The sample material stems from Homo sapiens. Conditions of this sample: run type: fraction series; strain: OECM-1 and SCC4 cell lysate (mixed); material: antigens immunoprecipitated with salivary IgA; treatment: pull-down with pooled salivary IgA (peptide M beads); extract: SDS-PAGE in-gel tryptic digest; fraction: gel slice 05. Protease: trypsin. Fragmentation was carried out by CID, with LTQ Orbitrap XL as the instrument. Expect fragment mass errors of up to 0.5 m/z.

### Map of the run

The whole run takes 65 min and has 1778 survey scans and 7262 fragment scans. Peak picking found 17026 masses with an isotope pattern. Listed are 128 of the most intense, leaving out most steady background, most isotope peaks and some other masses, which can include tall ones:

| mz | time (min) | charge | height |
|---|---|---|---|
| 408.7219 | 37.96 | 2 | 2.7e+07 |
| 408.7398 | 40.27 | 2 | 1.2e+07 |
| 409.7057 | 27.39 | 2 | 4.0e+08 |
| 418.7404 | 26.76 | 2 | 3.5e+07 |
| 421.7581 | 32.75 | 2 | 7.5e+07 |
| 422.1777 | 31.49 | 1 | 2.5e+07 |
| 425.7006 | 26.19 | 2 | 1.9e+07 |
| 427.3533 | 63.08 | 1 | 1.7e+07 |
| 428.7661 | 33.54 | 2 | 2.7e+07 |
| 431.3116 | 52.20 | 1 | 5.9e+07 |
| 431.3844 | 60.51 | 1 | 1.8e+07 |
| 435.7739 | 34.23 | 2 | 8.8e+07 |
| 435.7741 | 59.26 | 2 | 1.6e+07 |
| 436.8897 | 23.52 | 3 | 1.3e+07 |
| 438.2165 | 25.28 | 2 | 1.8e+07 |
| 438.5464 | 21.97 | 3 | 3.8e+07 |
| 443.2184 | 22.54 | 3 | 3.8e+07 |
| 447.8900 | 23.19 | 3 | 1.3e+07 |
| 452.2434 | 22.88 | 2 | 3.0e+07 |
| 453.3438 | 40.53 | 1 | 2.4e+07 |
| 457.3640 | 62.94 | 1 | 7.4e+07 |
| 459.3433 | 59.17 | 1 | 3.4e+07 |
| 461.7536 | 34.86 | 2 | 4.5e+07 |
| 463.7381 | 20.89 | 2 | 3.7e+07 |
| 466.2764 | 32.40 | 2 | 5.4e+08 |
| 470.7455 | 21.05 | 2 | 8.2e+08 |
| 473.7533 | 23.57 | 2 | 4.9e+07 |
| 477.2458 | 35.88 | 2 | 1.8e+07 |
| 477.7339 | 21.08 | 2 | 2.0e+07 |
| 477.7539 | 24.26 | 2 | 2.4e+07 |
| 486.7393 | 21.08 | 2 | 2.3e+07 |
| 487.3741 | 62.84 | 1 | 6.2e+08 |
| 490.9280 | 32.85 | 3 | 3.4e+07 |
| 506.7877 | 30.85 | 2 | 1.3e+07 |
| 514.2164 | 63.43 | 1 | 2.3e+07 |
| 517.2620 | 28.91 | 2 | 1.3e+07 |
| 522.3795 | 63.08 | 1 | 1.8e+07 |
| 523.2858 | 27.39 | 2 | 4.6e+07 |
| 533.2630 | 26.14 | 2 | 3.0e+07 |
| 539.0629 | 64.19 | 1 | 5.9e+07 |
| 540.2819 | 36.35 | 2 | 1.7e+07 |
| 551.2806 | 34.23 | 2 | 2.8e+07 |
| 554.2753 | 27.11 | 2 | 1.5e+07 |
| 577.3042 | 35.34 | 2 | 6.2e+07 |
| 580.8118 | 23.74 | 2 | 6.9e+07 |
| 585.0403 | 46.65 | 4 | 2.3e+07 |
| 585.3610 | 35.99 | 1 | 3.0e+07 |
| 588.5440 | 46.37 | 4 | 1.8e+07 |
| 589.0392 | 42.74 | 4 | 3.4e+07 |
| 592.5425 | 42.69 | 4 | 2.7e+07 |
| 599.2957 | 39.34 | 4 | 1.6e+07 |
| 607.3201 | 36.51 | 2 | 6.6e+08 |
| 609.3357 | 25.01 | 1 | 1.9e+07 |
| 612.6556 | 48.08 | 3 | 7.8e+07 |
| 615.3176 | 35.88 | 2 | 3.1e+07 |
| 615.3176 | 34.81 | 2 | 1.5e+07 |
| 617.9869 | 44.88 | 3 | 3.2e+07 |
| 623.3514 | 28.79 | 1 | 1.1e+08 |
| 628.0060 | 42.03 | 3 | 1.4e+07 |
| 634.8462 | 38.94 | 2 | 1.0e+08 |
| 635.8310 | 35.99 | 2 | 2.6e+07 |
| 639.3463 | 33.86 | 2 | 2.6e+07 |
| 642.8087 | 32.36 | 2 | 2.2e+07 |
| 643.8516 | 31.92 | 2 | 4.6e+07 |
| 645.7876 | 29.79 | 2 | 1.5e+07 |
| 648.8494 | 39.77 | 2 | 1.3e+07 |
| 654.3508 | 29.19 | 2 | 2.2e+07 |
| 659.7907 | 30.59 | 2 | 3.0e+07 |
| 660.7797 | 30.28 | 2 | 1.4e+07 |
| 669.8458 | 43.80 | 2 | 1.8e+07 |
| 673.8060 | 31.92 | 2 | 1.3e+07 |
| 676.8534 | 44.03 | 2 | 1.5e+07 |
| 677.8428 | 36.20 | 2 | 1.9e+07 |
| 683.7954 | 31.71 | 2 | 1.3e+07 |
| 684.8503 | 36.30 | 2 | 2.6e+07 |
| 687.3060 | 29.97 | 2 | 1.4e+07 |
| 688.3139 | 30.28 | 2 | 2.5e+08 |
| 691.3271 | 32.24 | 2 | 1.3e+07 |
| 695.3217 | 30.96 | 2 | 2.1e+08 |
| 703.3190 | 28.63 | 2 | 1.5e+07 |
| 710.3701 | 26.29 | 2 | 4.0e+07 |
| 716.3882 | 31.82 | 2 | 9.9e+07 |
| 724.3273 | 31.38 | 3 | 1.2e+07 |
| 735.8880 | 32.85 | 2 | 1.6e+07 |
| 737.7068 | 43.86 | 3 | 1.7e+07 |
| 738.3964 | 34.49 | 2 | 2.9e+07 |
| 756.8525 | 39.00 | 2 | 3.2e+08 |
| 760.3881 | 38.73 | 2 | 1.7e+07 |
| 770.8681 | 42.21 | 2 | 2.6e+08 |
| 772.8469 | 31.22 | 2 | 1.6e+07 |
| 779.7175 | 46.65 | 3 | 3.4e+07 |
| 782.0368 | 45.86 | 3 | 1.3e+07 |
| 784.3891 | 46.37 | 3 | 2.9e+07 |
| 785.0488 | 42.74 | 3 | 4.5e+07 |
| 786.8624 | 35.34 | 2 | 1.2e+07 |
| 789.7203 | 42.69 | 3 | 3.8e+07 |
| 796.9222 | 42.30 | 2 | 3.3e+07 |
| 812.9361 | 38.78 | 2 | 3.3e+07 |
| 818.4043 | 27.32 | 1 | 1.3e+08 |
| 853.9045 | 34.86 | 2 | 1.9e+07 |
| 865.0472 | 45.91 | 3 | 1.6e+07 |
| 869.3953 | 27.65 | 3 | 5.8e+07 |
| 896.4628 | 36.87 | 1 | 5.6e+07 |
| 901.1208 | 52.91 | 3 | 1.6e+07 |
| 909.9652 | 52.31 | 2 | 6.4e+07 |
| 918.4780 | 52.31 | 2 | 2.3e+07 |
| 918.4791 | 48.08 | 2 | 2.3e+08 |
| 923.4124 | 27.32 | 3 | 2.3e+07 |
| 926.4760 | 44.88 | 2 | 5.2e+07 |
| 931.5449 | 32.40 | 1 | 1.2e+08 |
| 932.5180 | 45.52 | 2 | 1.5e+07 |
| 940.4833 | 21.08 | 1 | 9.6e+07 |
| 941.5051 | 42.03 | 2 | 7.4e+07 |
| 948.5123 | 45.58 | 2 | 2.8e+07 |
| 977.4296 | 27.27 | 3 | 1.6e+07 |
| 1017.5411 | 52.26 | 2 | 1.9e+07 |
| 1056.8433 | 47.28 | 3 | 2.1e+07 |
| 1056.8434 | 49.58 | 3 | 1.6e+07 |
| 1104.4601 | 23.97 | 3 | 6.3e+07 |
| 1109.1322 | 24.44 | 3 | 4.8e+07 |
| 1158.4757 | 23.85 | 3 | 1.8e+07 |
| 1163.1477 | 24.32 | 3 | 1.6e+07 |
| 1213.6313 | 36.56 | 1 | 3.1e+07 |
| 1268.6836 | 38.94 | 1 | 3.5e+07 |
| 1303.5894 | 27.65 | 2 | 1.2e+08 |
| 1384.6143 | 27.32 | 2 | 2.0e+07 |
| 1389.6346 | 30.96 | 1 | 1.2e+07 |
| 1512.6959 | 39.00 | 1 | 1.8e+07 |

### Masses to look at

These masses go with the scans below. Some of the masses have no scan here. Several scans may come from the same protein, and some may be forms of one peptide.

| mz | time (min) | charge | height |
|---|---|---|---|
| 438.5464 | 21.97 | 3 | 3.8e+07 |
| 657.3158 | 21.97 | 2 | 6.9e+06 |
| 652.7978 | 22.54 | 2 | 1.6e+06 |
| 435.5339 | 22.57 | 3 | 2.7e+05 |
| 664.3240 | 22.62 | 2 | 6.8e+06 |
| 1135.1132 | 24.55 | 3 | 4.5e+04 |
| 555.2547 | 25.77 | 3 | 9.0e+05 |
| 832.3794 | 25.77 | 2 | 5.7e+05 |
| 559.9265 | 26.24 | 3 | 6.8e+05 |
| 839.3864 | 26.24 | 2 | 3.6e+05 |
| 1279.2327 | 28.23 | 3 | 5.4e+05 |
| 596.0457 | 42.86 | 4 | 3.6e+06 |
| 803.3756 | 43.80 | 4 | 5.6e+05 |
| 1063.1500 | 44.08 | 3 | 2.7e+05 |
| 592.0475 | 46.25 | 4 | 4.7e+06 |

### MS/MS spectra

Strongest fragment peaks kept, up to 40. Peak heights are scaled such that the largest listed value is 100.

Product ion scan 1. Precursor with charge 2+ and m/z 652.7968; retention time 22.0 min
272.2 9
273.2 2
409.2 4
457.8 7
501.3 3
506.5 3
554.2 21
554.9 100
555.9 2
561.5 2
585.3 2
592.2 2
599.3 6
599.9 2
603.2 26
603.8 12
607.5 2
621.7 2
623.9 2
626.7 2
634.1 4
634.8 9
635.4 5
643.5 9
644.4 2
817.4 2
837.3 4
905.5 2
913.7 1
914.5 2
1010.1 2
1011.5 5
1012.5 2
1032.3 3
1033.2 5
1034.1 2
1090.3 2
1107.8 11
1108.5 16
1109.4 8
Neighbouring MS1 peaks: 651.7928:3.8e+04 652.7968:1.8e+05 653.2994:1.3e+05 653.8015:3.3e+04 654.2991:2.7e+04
Assignments:
- 272.2: y2
- 457.8: y7++
- 506.5: y8++
- 554.9: y9++
- 585.3: b6
- 603.2: y10++
- 643.5: p-H2O++
- 914.5: y7
- 1011.5: y8
- 1012.5: y8 iso1
- 1108.5: y9
- 1109.4: y9 iso1
Candidate: VPPPPPC[+57.0215]C[+47.9847]HPR
Reliability: strong
Other candidates: none close
Source protein: Immunoglobulin alpha-2 heavy chain (P0DOX2) (or a close relative)

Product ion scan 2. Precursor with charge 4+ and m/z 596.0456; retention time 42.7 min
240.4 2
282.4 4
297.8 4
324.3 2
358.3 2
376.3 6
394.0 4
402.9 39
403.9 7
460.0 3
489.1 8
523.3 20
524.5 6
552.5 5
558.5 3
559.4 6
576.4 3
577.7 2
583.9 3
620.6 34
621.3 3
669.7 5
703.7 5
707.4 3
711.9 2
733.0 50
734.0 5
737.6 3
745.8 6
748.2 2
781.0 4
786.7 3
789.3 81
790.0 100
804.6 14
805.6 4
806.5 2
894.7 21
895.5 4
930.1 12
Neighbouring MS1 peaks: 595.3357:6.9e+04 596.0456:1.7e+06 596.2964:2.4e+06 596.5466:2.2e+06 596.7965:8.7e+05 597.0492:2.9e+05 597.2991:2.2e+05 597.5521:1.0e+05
Assignments:
- 358.3: y3-H2O
- 376.3: y3
- 402.9: y7++
- 489.1: b13+++
- 523.3: y4
- 524.5: y4 iso1
- 559.4: y10++
- 576.4: y5-H2O
- 620.6: b17+++
- 707.4: y6
- 733.0: b13++ or y19+++
- 789.3: b14++
- 804.6: y7
- 805.6: y7 iso1
- 894.7: b16++
- 930.1: b17++
Candidate: KGETFSC[+71.0371]M[+15.9949]VGHEALPLAFTQK
Reliability: moderate
Other candidates: none close
Source protein: Immunoglobulin alpha-2 heavy chain (P0DOX2) (or a close relative), if the peptide is right

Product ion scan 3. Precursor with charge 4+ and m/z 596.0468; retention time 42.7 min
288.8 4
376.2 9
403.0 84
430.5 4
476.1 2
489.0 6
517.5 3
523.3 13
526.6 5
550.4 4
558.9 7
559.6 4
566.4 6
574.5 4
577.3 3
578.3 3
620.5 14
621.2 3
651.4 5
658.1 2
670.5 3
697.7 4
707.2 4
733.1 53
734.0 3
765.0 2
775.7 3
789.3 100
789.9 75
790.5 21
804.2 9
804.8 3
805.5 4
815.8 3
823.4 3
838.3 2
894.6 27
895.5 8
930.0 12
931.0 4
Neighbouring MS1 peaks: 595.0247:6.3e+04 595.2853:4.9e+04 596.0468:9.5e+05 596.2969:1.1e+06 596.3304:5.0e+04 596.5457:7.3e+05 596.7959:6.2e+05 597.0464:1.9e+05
Assignments:
- 376.2: y3
- 403.0: y7++
- 523.3: y4
- 620.5: b17+++
- 733.1: b13++
- 789.3: b14++
- 804.2: y7
- 894.6: b16++
- 930.0: b17++
Candidate: KGE[+14.0157]TFSC[+57.0215]M[+15.9949]VGHEALPLAFTQK
Reliability: weak
Other candidates: KGETFSC[+57.0215]M[+15.9949]VGHE[+14.0157]ALPLAFTQK - very weak; K[+14.0157]GETFSC[+57.0215]M[+15.9949]VGHEALPLAFTQK - very weak
The fragments leave the site open.
Source protein: Immunoglobulin alpha-2 heavy chain (P0DOX2) (or a close relative)

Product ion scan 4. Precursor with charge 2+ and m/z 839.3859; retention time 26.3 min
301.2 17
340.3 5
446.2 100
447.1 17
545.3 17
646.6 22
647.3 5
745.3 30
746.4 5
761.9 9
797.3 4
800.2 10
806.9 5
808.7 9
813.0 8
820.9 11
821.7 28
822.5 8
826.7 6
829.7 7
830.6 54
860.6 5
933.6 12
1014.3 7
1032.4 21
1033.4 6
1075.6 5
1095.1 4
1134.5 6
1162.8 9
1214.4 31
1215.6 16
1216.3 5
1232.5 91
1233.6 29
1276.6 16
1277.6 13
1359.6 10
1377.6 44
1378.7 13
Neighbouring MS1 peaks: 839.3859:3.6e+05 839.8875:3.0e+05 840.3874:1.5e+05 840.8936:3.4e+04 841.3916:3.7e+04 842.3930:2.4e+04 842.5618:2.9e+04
Assignments:
- 301.2: b2
- 446.2: y3
- 447.1: y3 iso1
- 545.3: y4
- 646.6: y5
- 745.3: y6
- 746.4: y6 iso1
- 761.9: y13-H2O++
- 800.2: b7-H2O
- 830.6: p-H2O++
- 860.6: y7
- 933.6: b8
- 1014.3: b9-H2O
- 1032.4: b9
- 1033.4: b9 iso1
- 1075.6: y9
- 1162.8: y10
- 1214.4: b11-H2O
- 1232.5: b11
- 1233.6: b11 iso1
- 1276.6: y11
- 1277.6: y11 iso1
- 1359.6: y12-H2O
- 1377.6: y12
- 1378.7: y12 iso1
Candidate: HYTNSSQDVTVPC[+71.0371]R
Reliability: moderate
Other candidates: none close
Source protein: Immunoglobulin alpha-2 heavy chain (P0DOX2) (or a close relative), if the peptide is right

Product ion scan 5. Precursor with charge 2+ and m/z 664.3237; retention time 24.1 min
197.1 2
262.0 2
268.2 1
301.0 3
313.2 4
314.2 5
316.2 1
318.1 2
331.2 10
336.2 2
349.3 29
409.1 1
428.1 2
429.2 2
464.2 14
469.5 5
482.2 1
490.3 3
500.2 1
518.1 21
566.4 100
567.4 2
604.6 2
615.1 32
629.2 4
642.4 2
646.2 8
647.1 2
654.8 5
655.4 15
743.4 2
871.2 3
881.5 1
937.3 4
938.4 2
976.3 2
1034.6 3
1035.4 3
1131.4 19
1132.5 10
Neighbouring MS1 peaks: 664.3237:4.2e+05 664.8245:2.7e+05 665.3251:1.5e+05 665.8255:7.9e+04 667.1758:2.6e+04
Relative to scan 1, the neutral mass is about 23.05 Da heavier. Moved by the same mass, divided by the ion's charge: that scan's y7 to 937.3, y7++ to 469.5, y8 to 1034.6, y8++ to 518.1, y9 to 1131.4.
Assignments:
- 469.5: y7++
- 518.1: y8++
- 566.4: y9++
- 615.1: y10++
- 655.4: p-H2O++
- 743.4: y5
- 937.3: y7
- 938.4: y7 iso1
- 1034.6: y8
- 1131.4: y9
- 1132.5: y9 iso1
Candidate: VPPPPPC[+71.0371]C[+57.0215]HPR
Reliability: moderate
Other candidates: none close
Source protein: Immunoglobulin alpha-2 heavy chain (P0DOX2) (or a close relative), if the peptide is right

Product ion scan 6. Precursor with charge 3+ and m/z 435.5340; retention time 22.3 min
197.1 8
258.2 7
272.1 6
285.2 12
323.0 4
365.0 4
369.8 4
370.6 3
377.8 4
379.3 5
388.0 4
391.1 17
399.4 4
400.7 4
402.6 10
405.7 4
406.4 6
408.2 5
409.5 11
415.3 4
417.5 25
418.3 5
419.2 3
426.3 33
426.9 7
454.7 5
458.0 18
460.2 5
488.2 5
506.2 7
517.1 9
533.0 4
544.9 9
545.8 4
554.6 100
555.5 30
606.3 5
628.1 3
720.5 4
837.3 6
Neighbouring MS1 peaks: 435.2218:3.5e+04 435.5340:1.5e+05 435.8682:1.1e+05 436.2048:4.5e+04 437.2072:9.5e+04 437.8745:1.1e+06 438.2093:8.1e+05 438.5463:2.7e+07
The same neutral mass as scan 1, in a different charge state and at about the same time. A modification may sit on another residue here, which would move the fragments between the two sites. Recurring here: scan 1's y2, y7++, y8++ and y9++.
Assignments:
- 197.1: b2
- 272.1: y2
- 285.2: y4++
- 391.1: b4 or y3-H2O
- 402.6: y10+++
- 409.5: y6++
- 458.0: y7++
- 488.2: b5
- 506.2: y8++
- 517.1: b9++
- 554.6: y9++
Candidate: VPPPPPC[+47.9847]C[+57.0215]HPR
Reliability: strong
Other candidates: none close
Source protein: Immunoglobulin alpha-2 heavy chain (P0DOX2) (or a close relative)

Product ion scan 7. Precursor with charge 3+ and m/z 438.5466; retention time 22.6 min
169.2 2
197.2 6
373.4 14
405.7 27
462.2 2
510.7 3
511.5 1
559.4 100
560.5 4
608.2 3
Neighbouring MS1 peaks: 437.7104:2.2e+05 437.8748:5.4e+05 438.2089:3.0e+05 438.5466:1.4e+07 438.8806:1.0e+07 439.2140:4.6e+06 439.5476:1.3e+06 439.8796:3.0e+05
Against scan 6, the neutral mass is about 9.04 Da heavier. Recurring here: scan 6's b2. Shifted by that mass, divided by the ion's charge: that scan's y8++ to 510.7, y9++ to 559.4, y10+++ to 405.7.
Assignments:
- 169.2: a2
- 197.2: b2
- 373.4: b7++ or y9+++
- 405.7: y10+++
- 510.7: y8++
- 559.4: y9++
- 608.2: y10++
Candidate: VPPPPPC[+57.0215]C[+57.0215]HPR
Reliability: strong
Other candidates: none close
Source protein: Immunoglobulin alpha-2 heavy chain (P0DOX2) (or a close relative)

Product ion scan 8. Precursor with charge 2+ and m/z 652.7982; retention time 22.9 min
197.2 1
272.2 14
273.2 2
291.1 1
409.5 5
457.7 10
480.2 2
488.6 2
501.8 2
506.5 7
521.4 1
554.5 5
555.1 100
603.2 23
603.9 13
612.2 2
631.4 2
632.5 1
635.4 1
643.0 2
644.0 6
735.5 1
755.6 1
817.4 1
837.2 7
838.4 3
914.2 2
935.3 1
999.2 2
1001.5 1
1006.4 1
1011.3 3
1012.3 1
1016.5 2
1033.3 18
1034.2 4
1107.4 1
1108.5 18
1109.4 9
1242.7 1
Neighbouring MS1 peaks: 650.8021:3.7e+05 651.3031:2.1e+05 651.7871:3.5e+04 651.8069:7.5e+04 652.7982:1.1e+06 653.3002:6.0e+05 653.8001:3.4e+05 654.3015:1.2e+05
Same neutral mass as scan 6, in a different charge state. A modification may sit on another residue here, which would move the fragments between the two sites. Shared peaks include that scan's y2, y7++, y8++ and y9++.
Assignments:
- 272.2: y2
- 457.7: y7++
- 506.5: y8++
- 555.1: y9++
- 603.2: y10++
- 644.0: p-H2O++
- 1011.3: y8
- 1012.3: y8 iso1
- 1016.5: b9-NH3
- 1033.3: b9
- 1034.2: b9 iso1
- 1108.5: y9
- 1109.4: y9 iso1
Candidate: VPPPPPC[+57.0215]C[+47.9847]HPR
Reliability: strong
Other candidates: none close
Source protein: Immunoglobulin alpha-2 heavy chain (P0DOX2) (or a close relative)

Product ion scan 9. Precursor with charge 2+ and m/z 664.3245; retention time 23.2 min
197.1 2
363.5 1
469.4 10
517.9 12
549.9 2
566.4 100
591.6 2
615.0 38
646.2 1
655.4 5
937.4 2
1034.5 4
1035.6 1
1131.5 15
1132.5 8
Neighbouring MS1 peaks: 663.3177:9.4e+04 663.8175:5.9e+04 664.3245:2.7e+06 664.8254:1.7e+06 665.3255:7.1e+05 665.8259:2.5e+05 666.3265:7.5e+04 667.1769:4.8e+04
Assignments:
- 197.1: b2
- 469.4: y7++
- 517.9: y8++
- 566.4: y9++
- 615.0: y10++
- 655.4: p-H2O++
- 937.4: y7
- 1034.5: y8
- 1035.6: y8 iso1
- 1131.5: y9
- 1132.5: y9 iso1
Candidate: VPPPPPC[+57.0215]C[+71.0371]HPR
Reliability: very weak
Other candidates: none close
Source protein: Immunoglobulin alpha-2 heavy chain (P0DOX2) (or a close relative), if the peptide is right

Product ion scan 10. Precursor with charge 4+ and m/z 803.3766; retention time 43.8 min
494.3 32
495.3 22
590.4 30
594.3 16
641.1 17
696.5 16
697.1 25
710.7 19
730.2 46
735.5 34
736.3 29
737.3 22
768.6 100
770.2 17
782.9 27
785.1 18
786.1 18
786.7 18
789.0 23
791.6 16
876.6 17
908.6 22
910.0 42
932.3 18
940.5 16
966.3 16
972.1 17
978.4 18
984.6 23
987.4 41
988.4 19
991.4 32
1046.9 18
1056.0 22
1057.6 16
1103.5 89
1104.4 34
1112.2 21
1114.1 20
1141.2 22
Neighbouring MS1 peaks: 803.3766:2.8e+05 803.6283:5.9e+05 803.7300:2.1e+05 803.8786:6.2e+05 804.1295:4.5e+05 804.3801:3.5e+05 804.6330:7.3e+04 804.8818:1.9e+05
Assignments:
- 494.3: y9++
- 590.4: y5
- 789.0: b15-H2O++
- 910.0: y17++
- 987.4: y9
- 988.4: y9 iso1
- 991.4: y18++
- 1056.0: b20++
- 1103.5: b21-H2O++
Candidate: NFPPSQDASGDLYTTSSQLTLPATQC[+71.0371]PDGK
Reliability: very weak
Other candidates: none close
Source protein: Immunoglobulin alpha-2 heavy chain (P0DOX2) (or a close relative), if the peptide is right

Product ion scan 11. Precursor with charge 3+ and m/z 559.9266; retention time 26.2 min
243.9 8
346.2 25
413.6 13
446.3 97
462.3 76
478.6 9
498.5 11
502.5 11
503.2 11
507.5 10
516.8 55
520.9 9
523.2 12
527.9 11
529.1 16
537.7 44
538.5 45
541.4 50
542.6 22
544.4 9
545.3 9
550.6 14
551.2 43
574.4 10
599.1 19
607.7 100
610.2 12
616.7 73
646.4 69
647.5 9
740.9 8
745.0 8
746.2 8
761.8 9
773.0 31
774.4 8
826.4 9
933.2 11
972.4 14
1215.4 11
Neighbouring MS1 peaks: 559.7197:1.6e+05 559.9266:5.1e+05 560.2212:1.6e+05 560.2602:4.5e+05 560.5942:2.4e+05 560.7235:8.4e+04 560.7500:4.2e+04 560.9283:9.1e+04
Assignments:
- 446.3: y3
- 516.8: b9++
- 538.5: y9++
- 545.3: y4
- 607.7: b11-H2O++
- 616.7: b11++
- 646.4: y5
- 647.5: y5 iso1
- 933.2: b8
Candidate: HYTNSSQDVTVPC[+71.0371]R
Reliability: weak
Other candidates: none close
Source protein: Immunoglobulin alpha-2 heavy chain (P0DOX2) (or a close relative), if the peptide is right

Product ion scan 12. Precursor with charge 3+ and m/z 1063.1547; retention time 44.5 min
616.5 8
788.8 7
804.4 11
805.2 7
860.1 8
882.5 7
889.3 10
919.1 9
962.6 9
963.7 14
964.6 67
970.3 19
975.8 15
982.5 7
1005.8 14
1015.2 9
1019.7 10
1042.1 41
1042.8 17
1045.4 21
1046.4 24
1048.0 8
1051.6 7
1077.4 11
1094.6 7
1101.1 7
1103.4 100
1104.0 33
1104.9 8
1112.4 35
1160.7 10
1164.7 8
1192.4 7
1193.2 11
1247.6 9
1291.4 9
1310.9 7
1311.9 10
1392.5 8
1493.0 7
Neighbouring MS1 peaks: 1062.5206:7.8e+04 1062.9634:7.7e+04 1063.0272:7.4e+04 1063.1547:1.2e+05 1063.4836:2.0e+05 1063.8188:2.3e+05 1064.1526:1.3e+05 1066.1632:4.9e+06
Assignments:
- 889.3: y17-H2O++
- 964.6: y9
- 1005.8: b19++
- 1077.4: y10
- 1103.4: b21-H2O++
- 1112.4: b21++
- 1192.4: y23-H2O++
- 1291.4: y12
- 1392.5: b13
Candidate: NFPPSQDASGDLYTTSSQLTLPATQC[+47.9847]PDGK
Reliability: very weak
Other candidates: none close
Source protein: Immunoglobulin alpha-2 heavy chain (P0DOX2) (or a close relative), if the peptide is right

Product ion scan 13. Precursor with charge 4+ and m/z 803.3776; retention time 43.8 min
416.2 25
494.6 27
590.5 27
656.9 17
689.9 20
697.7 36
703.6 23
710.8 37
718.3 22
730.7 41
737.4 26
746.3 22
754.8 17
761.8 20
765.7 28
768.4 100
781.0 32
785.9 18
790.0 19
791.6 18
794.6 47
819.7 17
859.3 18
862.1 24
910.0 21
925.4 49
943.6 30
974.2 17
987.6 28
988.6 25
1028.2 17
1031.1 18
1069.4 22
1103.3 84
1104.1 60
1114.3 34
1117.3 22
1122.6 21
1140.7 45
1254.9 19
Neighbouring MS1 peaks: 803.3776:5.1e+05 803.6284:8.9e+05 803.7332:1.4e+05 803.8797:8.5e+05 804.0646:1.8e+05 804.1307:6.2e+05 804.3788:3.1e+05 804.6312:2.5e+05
Assignments:
- 416.2: y4
- 494.6: y9++
- 590.5: y5
- 718.3: y6
- 765.7: y14++
- 768.4: b7-H2O
- 859.3: y16++
- 910.0: y17++
- 987.6: y9
Candidate: NFPPSQDASGDLYTTSSQLTLPATQC[+71.0371]PDGK
Reliability: weak
Other candidates: none close
Source protein: Immunoglobulin alpha-2 heavy chain (P0DOX2) (or a close relative), if the peptide is right

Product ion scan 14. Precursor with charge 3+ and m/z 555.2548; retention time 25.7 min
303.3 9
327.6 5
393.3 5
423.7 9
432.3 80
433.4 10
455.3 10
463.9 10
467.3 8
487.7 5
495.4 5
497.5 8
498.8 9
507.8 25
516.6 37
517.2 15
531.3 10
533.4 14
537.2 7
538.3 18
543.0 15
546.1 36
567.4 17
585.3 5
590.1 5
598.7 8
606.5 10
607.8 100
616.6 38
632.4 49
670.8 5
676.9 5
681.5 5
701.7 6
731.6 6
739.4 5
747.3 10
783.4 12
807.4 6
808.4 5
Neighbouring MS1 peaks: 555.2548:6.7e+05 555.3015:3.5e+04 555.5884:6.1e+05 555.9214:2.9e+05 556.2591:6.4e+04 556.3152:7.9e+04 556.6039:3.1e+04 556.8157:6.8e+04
Assignments:
- 423.7: y7++
- 432.3: y3
- 433.4: y3 iso1
- 467.3: b8++
- 517.2: b9++
- 531.3: y4
- 567.4: b10++
- 585.3: b5-H2O
- 607.8: b11-H2O++
- 616.6: b11++
- 632.4: y5
- 731.6: y6
Candidate: HYTNSSQDVTVPC[+57.0215]R
Reliability: very strong
Other candidates: none close
Source protein: Immunoglobulin alpha-2 heavy chain (P0DOX2) (or a close relative)

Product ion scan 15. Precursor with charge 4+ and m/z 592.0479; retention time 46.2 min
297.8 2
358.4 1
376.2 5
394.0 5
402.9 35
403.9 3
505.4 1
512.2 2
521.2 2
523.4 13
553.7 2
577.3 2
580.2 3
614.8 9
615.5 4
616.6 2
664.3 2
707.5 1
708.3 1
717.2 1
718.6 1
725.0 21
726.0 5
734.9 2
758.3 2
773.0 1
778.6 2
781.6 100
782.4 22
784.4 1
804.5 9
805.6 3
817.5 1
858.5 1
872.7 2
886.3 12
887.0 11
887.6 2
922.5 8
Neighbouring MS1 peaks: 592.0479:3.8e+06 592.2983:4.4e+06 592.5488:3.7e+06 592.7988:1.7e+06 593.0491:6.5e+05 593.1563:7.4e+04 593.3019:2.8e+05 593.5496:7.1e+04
Assignments:
- 297.8: y5++
- 376.2: y3
- 402.9: y7++
- 523.4: y4
- 725.0: b13++
- 781.6: b14++
- 804.5: y7
- 805.6: y7 iso1
- 886.3: b16++
Candidate: KGETFSC[+57.0215]MVGHE[+14.0157]ALPLAFTQK
Reliability: very weak
Other candidates: KGE[+14.0157]TFSC[+57.0215]MVGHEALPLAFTQK - very weak
The fragments leave the site open.
Source protein: Immunoglobulin alpha-2 heavy chain (P0DOX2) (or a close relative), if the peptide is right

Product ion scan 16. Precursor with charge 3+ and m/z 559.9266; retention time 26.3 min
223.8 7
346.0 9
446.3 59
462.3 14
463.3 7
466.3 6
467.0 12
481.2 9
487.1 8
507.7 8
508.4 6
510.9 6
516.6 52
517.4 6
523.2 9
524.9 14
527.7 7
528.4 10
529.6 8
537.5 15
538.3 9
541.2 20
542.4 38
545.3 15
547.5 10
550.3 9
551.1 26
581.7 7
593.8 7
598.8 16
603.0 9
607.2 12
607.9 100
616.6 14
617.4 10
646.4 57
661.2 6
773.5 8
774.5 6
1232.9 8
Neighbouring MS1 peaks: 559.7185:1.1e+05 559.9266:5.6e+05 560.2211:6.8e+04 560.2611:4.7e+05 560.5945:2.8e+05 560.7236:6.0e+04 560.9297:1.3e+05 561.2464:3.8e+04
Relative to scan 14, the neutral mass is about 14.02 Da heavier. The peaks in common include that scan's b8++. Shifted by that mass: scan 14's y3 to 446.3, y4 to 545.3, y5 to 646.4.
Assignments:
- 223.8: y3++
- 346.0: b6++
- 446.3: y3
- 467.0: b8++
- 507.7: b9-H2O++
- 516.6: b9++
- 528.4: y4-NH3
- 538.3: y9++
- 545.3: y4
- 581.7: y10++
- 607.9: b11-H2O++
- 646.4: y5
Candidate: HYTNSSQDVTVPC[+71.0371]R
Reliability: moderate
Other candidates: none close
Source protein: Immunoglobulin alpha-2 heavy chain (P0DOX2) (or a close relative), if the peptide is right

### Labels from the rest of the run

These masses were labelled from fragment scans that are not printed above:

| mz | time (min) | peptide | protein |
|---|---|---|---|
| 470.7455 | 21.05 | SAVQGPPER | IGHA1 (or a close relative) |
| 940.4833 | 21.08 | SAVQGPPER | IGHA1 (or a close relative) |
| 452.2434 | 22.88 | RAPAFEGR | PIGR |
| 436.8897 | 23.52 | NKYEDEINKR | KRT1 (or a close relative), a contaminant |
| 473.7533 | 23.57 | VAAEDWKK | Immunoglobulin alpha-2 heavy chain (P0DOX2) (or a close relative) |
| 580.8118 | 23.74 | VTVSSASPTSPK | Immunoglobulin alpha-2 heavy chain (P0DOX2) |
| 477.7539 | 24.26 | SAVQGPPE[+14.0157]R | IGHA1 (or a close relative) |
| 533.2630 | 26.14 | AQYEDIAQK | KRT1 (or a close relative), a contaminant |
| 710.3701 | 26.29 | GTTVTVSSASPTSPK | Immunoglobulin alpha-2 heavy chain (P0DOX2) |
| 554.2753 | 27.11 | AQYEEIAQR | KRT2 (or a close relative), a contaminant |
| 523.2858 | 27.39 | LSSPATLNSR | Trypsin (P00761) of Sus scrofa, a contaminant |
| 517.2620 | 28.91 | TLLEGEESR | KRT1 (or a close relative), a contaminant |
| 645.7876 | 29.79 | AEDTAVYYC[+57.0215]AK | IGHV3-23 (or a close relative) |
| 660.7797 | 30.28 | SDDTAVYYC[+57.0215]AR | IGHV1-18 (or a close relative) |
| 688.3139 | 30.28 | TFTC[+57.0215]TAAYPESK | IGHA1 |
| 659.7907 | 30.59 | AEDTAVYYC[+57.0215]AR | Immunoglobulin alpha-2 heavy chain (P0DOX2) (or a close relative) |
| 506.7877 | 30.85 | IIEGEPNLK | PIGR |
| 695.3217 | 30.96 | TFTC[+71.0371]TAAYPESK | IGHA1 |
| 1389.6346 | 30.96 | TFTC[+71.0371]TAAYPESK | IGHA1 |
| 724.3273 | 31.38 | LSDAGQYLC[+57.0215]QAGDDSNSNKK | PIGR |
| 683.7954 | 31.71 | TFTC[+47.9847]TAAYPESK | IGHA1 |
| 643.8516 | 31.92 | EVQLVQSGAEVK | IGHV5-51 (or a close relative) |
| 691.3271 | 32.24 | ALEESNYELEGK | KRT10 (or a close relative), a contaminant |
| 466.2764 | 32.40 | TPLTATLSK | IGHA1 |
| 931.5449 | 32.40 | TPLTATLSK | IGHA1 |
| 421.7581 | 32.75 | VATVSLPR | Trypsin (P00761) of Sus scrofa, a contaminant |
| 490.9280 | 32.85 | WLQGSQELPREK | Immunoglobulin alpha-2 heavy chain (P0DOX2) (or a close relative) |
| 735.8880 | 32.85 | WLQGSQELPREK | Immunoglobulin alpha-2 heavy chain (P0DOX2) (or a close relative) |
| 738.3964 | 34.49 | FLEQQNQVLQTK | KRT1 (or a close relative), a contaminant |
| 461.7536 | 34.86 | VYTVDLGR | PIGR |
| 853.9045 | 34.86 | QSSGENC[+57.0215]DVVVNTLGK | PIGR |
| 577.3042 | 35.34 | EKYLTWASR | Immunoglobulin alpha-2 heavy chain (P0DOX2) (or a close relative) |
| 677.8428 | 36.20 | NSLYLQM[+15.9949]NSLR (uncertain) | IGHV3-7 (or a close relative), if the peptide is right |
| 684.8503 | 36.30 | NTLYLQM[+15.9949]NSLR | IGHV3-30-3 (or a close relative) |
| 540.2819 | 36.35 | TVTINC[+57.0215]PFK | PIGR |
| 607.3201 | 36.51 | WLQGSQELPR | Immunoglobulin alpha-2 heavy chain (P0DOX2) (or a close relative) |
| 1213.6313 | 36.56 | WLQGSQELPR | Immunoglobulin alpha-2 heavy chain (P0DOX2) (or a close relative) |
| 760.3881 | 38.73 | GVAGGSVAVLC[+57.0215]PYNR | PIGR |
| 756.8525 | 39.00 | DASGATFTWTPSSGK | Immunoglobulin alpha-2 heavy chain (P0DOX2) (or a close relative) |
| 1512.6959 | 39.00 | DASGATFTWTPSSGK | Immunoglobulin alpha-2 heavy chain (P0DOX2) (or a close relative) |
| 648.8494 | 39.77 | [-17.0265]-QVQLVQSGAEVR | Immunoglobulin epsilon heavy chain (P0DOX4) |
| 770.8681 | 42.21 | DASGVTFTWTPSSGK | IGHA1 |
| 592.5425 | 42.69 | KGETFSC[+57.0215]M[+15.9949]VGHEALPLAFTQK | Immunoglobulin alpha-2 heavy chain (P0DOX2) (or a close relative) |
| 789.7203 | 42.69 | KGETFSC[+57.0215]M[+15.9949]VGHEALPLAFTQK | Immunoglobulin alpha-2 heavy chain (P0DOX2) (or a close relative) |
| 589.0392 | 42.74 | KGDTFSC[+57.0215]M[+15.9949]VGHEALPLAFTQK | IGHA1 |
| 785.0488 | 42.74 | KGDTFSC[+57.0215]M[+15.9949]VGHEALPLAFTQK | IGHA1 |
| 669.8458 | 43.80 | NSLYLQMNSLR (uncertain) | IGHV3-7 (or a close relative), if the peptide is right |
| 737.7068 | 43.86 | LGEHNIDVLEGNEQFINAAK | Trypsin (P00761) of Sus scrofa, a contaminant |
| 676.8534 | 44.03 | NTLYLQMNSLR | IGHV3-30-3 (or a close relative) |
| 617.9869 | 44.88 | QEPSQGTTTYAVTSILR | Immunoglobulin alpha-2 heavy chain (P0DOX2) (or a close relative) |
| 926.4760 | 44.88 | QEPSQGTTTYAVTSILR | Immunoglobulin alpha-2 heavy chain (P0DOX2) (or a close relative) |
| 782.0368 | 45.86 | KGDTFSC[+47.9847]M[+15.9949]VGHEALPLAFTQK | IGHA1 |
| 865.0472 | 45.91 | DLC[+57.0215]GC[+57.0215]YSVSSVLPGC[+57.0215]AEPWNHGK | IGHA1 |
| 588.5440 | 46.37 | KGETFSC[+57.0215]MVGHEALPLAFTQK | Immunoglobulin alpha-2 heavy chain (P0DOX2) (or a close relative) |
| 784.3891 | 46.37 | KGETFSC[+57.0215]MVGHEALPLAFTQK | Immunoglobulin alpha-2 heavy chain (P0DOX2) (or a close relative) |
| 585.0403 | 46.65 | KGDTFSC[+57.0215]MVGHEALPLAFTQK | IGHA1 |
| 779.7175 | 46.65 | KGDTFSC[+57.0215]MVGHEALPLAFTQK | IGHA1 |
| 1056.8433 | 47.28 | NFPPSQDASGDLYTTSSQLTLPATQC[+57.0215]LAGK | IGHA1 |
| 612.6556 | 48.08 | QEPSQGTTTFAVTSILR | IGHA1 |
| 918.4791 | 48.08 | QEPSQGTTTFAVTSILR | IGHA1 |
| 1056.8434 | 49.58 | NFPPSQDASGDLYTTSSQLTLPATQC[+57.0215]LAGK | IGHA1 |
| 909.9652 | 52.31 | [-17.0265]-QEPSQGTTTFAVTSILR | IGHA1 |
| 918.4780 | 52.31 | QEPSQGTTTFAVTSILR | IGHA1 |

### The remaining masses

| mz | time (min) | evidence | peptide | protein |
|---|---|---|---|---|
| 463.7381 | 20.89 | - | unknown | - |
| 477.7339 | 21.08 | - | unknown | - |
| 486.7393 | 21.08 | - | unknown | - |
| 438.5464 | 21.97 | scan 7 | VPPPPPC[+57.0215]C[+57.0215]HPR | Immunoglobulin alpha-2 heavy chain (P0DOX2) (or a close relative) |
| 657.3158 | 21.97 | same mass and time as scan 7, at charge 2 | VPPPPPC[+57.0215]C[+57.0215]HPR | Immunoglobulin alpha-2 heavy chain (P0DOX2) (or a close relative) |
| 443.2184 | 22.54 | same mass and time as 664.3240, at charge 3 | VPPPPPC[+71.0371]C[+57.0215]HPR (uncertain) | Immunoglobulin alpha-2 heavy chain (P0DOX2) (or a close relative), if the peptide is right |
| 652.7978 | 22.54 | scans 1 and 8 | VPPPPPC[+57.0215]C[+47.9847]HPR | Immunoglobulin alpha-2 heavy chain (P0DOX2) (or a close relative) |
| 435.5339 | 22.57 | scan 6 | VPPPPPC[+47.9847]C[+57.0215]HPR | Immunoglobulin alpha-2 heavy chain (P0DOX2) (or a close relative) |
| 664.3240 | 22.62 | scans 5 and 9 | VPPPPPC[+71.0371]C[+57.0215]HPR (uncertain) | Immunoglobulin alpha-2 heavy chain (P0DOX2) (or a close relative), if the peptide is right |
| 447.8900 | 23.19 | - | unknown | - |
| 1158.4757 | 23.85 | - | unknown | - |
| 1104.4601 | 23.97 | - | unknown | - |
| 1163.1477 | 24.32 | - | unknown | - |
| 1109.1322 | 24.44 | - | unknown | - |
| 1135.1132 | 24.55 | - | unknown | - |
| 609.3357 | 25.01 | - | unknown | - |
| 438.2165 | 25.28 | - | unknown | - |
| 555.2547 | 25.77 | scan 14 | HYTNSSQDVTVPC[+57.0215]R | Immunoglobulin alpha-2 heavy chain (P0DOX2) (or a close relative) |
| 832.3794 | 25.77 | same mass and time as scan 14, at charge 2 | HYTNSSQDVTVPC[+57.0215]R | Immunoglobulin alpha-2 heavy chain (P0DOX2) (or a close relative) |
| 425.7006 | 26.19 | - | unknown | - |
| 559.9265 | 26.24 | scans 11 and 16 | HYTNSSQDVTVPC[+71.0371]R (uncertain) | Immunoglobulin alpha-2 heavy chain (P0DOX2) (or a close relative), if the peptide is right |
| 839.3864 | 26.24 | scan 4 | HYTNSSQDVTVPC[+71.0371]R (uncertain) | Immunoglobulin alpha-2 heavy chain (P0DOX2) (or a close relative), if the peptide is right |
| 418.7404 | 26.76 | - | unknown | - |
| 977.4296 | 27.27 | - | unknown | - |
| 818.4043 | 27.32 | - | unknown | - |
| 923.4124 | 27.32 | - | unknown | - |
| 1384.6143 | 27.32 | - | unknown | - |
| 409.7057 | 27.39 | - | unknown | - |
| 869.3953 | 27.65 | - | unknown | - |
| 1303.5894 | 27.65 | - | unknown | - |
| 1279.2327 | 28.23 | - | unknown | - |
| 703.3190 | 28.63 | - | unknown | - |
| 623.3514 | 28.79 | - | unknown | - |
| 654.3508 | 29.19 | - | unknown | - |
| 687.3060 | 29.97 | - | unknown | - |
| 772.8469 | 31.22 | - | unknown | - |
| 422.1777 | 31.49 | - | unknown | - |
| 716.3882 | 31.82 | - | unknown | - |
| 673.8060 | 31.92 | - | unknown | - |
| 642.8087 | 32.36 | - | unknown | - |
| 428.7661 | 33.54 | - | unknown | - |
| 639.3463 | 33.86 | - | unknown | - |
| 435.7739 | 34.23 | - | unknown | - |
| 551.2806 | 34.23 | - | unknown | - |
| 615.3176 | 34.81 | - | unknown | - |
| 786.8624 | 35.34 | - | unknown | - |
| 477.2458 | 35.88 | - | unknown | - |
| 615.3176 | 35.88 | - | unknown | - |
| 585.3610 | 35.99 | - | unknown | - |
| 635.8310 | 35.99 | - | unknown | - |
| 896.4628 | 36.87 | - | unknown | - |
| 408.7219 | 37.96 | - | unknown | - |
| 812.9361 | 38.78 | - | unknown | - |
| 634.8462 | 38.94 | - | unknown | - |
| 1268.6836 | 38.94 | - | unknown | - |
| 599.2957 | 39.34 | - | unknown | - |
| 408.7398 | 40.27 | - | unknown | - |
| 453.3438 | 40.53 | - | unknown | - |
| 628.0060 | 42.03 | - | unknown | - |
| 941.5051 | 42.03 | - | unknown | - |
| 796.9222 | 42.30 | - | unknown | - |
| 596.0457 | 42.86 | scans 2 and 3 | KGETFSC[+71.0371]M[+15.9949]VGHEALPLAFTQK (uncertain) | Immunoglobulin alpha-2 heavy chain (P0DOX2) (or a close relative), if the peptide is right |
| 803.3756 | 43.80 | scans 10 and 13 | NFPPSQDASGDLYTTSSQLTLPATQC[+71.0371]PDGK (only a guess) | Immunoglobulin alpha-2 heavy chain (P0DOX2) (or a close relative), if the peptide is right |
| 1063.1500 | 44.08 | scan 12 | NFPPSQDASGDLYTTSSQLTLPATQC[+47.9847]PDGK (only a guess) | Immunoglobulin alpha-2 heavy chain (P0DOX2) (or a close relative), if the peptide is right |
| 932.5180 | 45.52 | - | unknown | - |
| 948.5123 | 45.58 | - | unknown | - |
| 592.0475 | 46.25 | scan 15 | KGETFSC[+57.0215]MVGHE[+14.0157]ALPLAFTQK (only a guess) | Immunoglobulin alpha-2 heavy chain (P0DOX2) (or a close relative), if the peptide is right |
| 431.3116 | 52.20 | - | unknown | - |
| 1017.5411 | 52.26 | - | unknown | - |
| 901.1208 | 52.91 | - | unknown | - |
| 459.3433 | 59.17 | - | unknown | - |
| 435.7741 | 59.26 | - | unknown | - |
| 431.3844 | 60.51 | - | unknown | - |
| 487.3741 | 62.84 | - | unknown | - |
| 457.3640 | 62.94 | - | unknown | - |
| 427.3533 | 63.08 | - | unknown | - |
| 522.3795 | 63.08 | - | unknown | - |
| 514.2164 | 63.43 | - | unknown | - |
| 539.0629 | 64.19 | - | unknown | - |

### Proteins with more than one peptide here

- Scans 1, 3, 6, 7, 8 and 14: 3 peptides of Immunoglobulin alpha-2 heavy chain (P0DOX2). These scans cover residues 204-228 and 409-429 of its 455 residues. Each could also come from a close relative. Scans 2, 4, 5, 9, 10, 11, 12, 13, 15 and 16 may belong here too.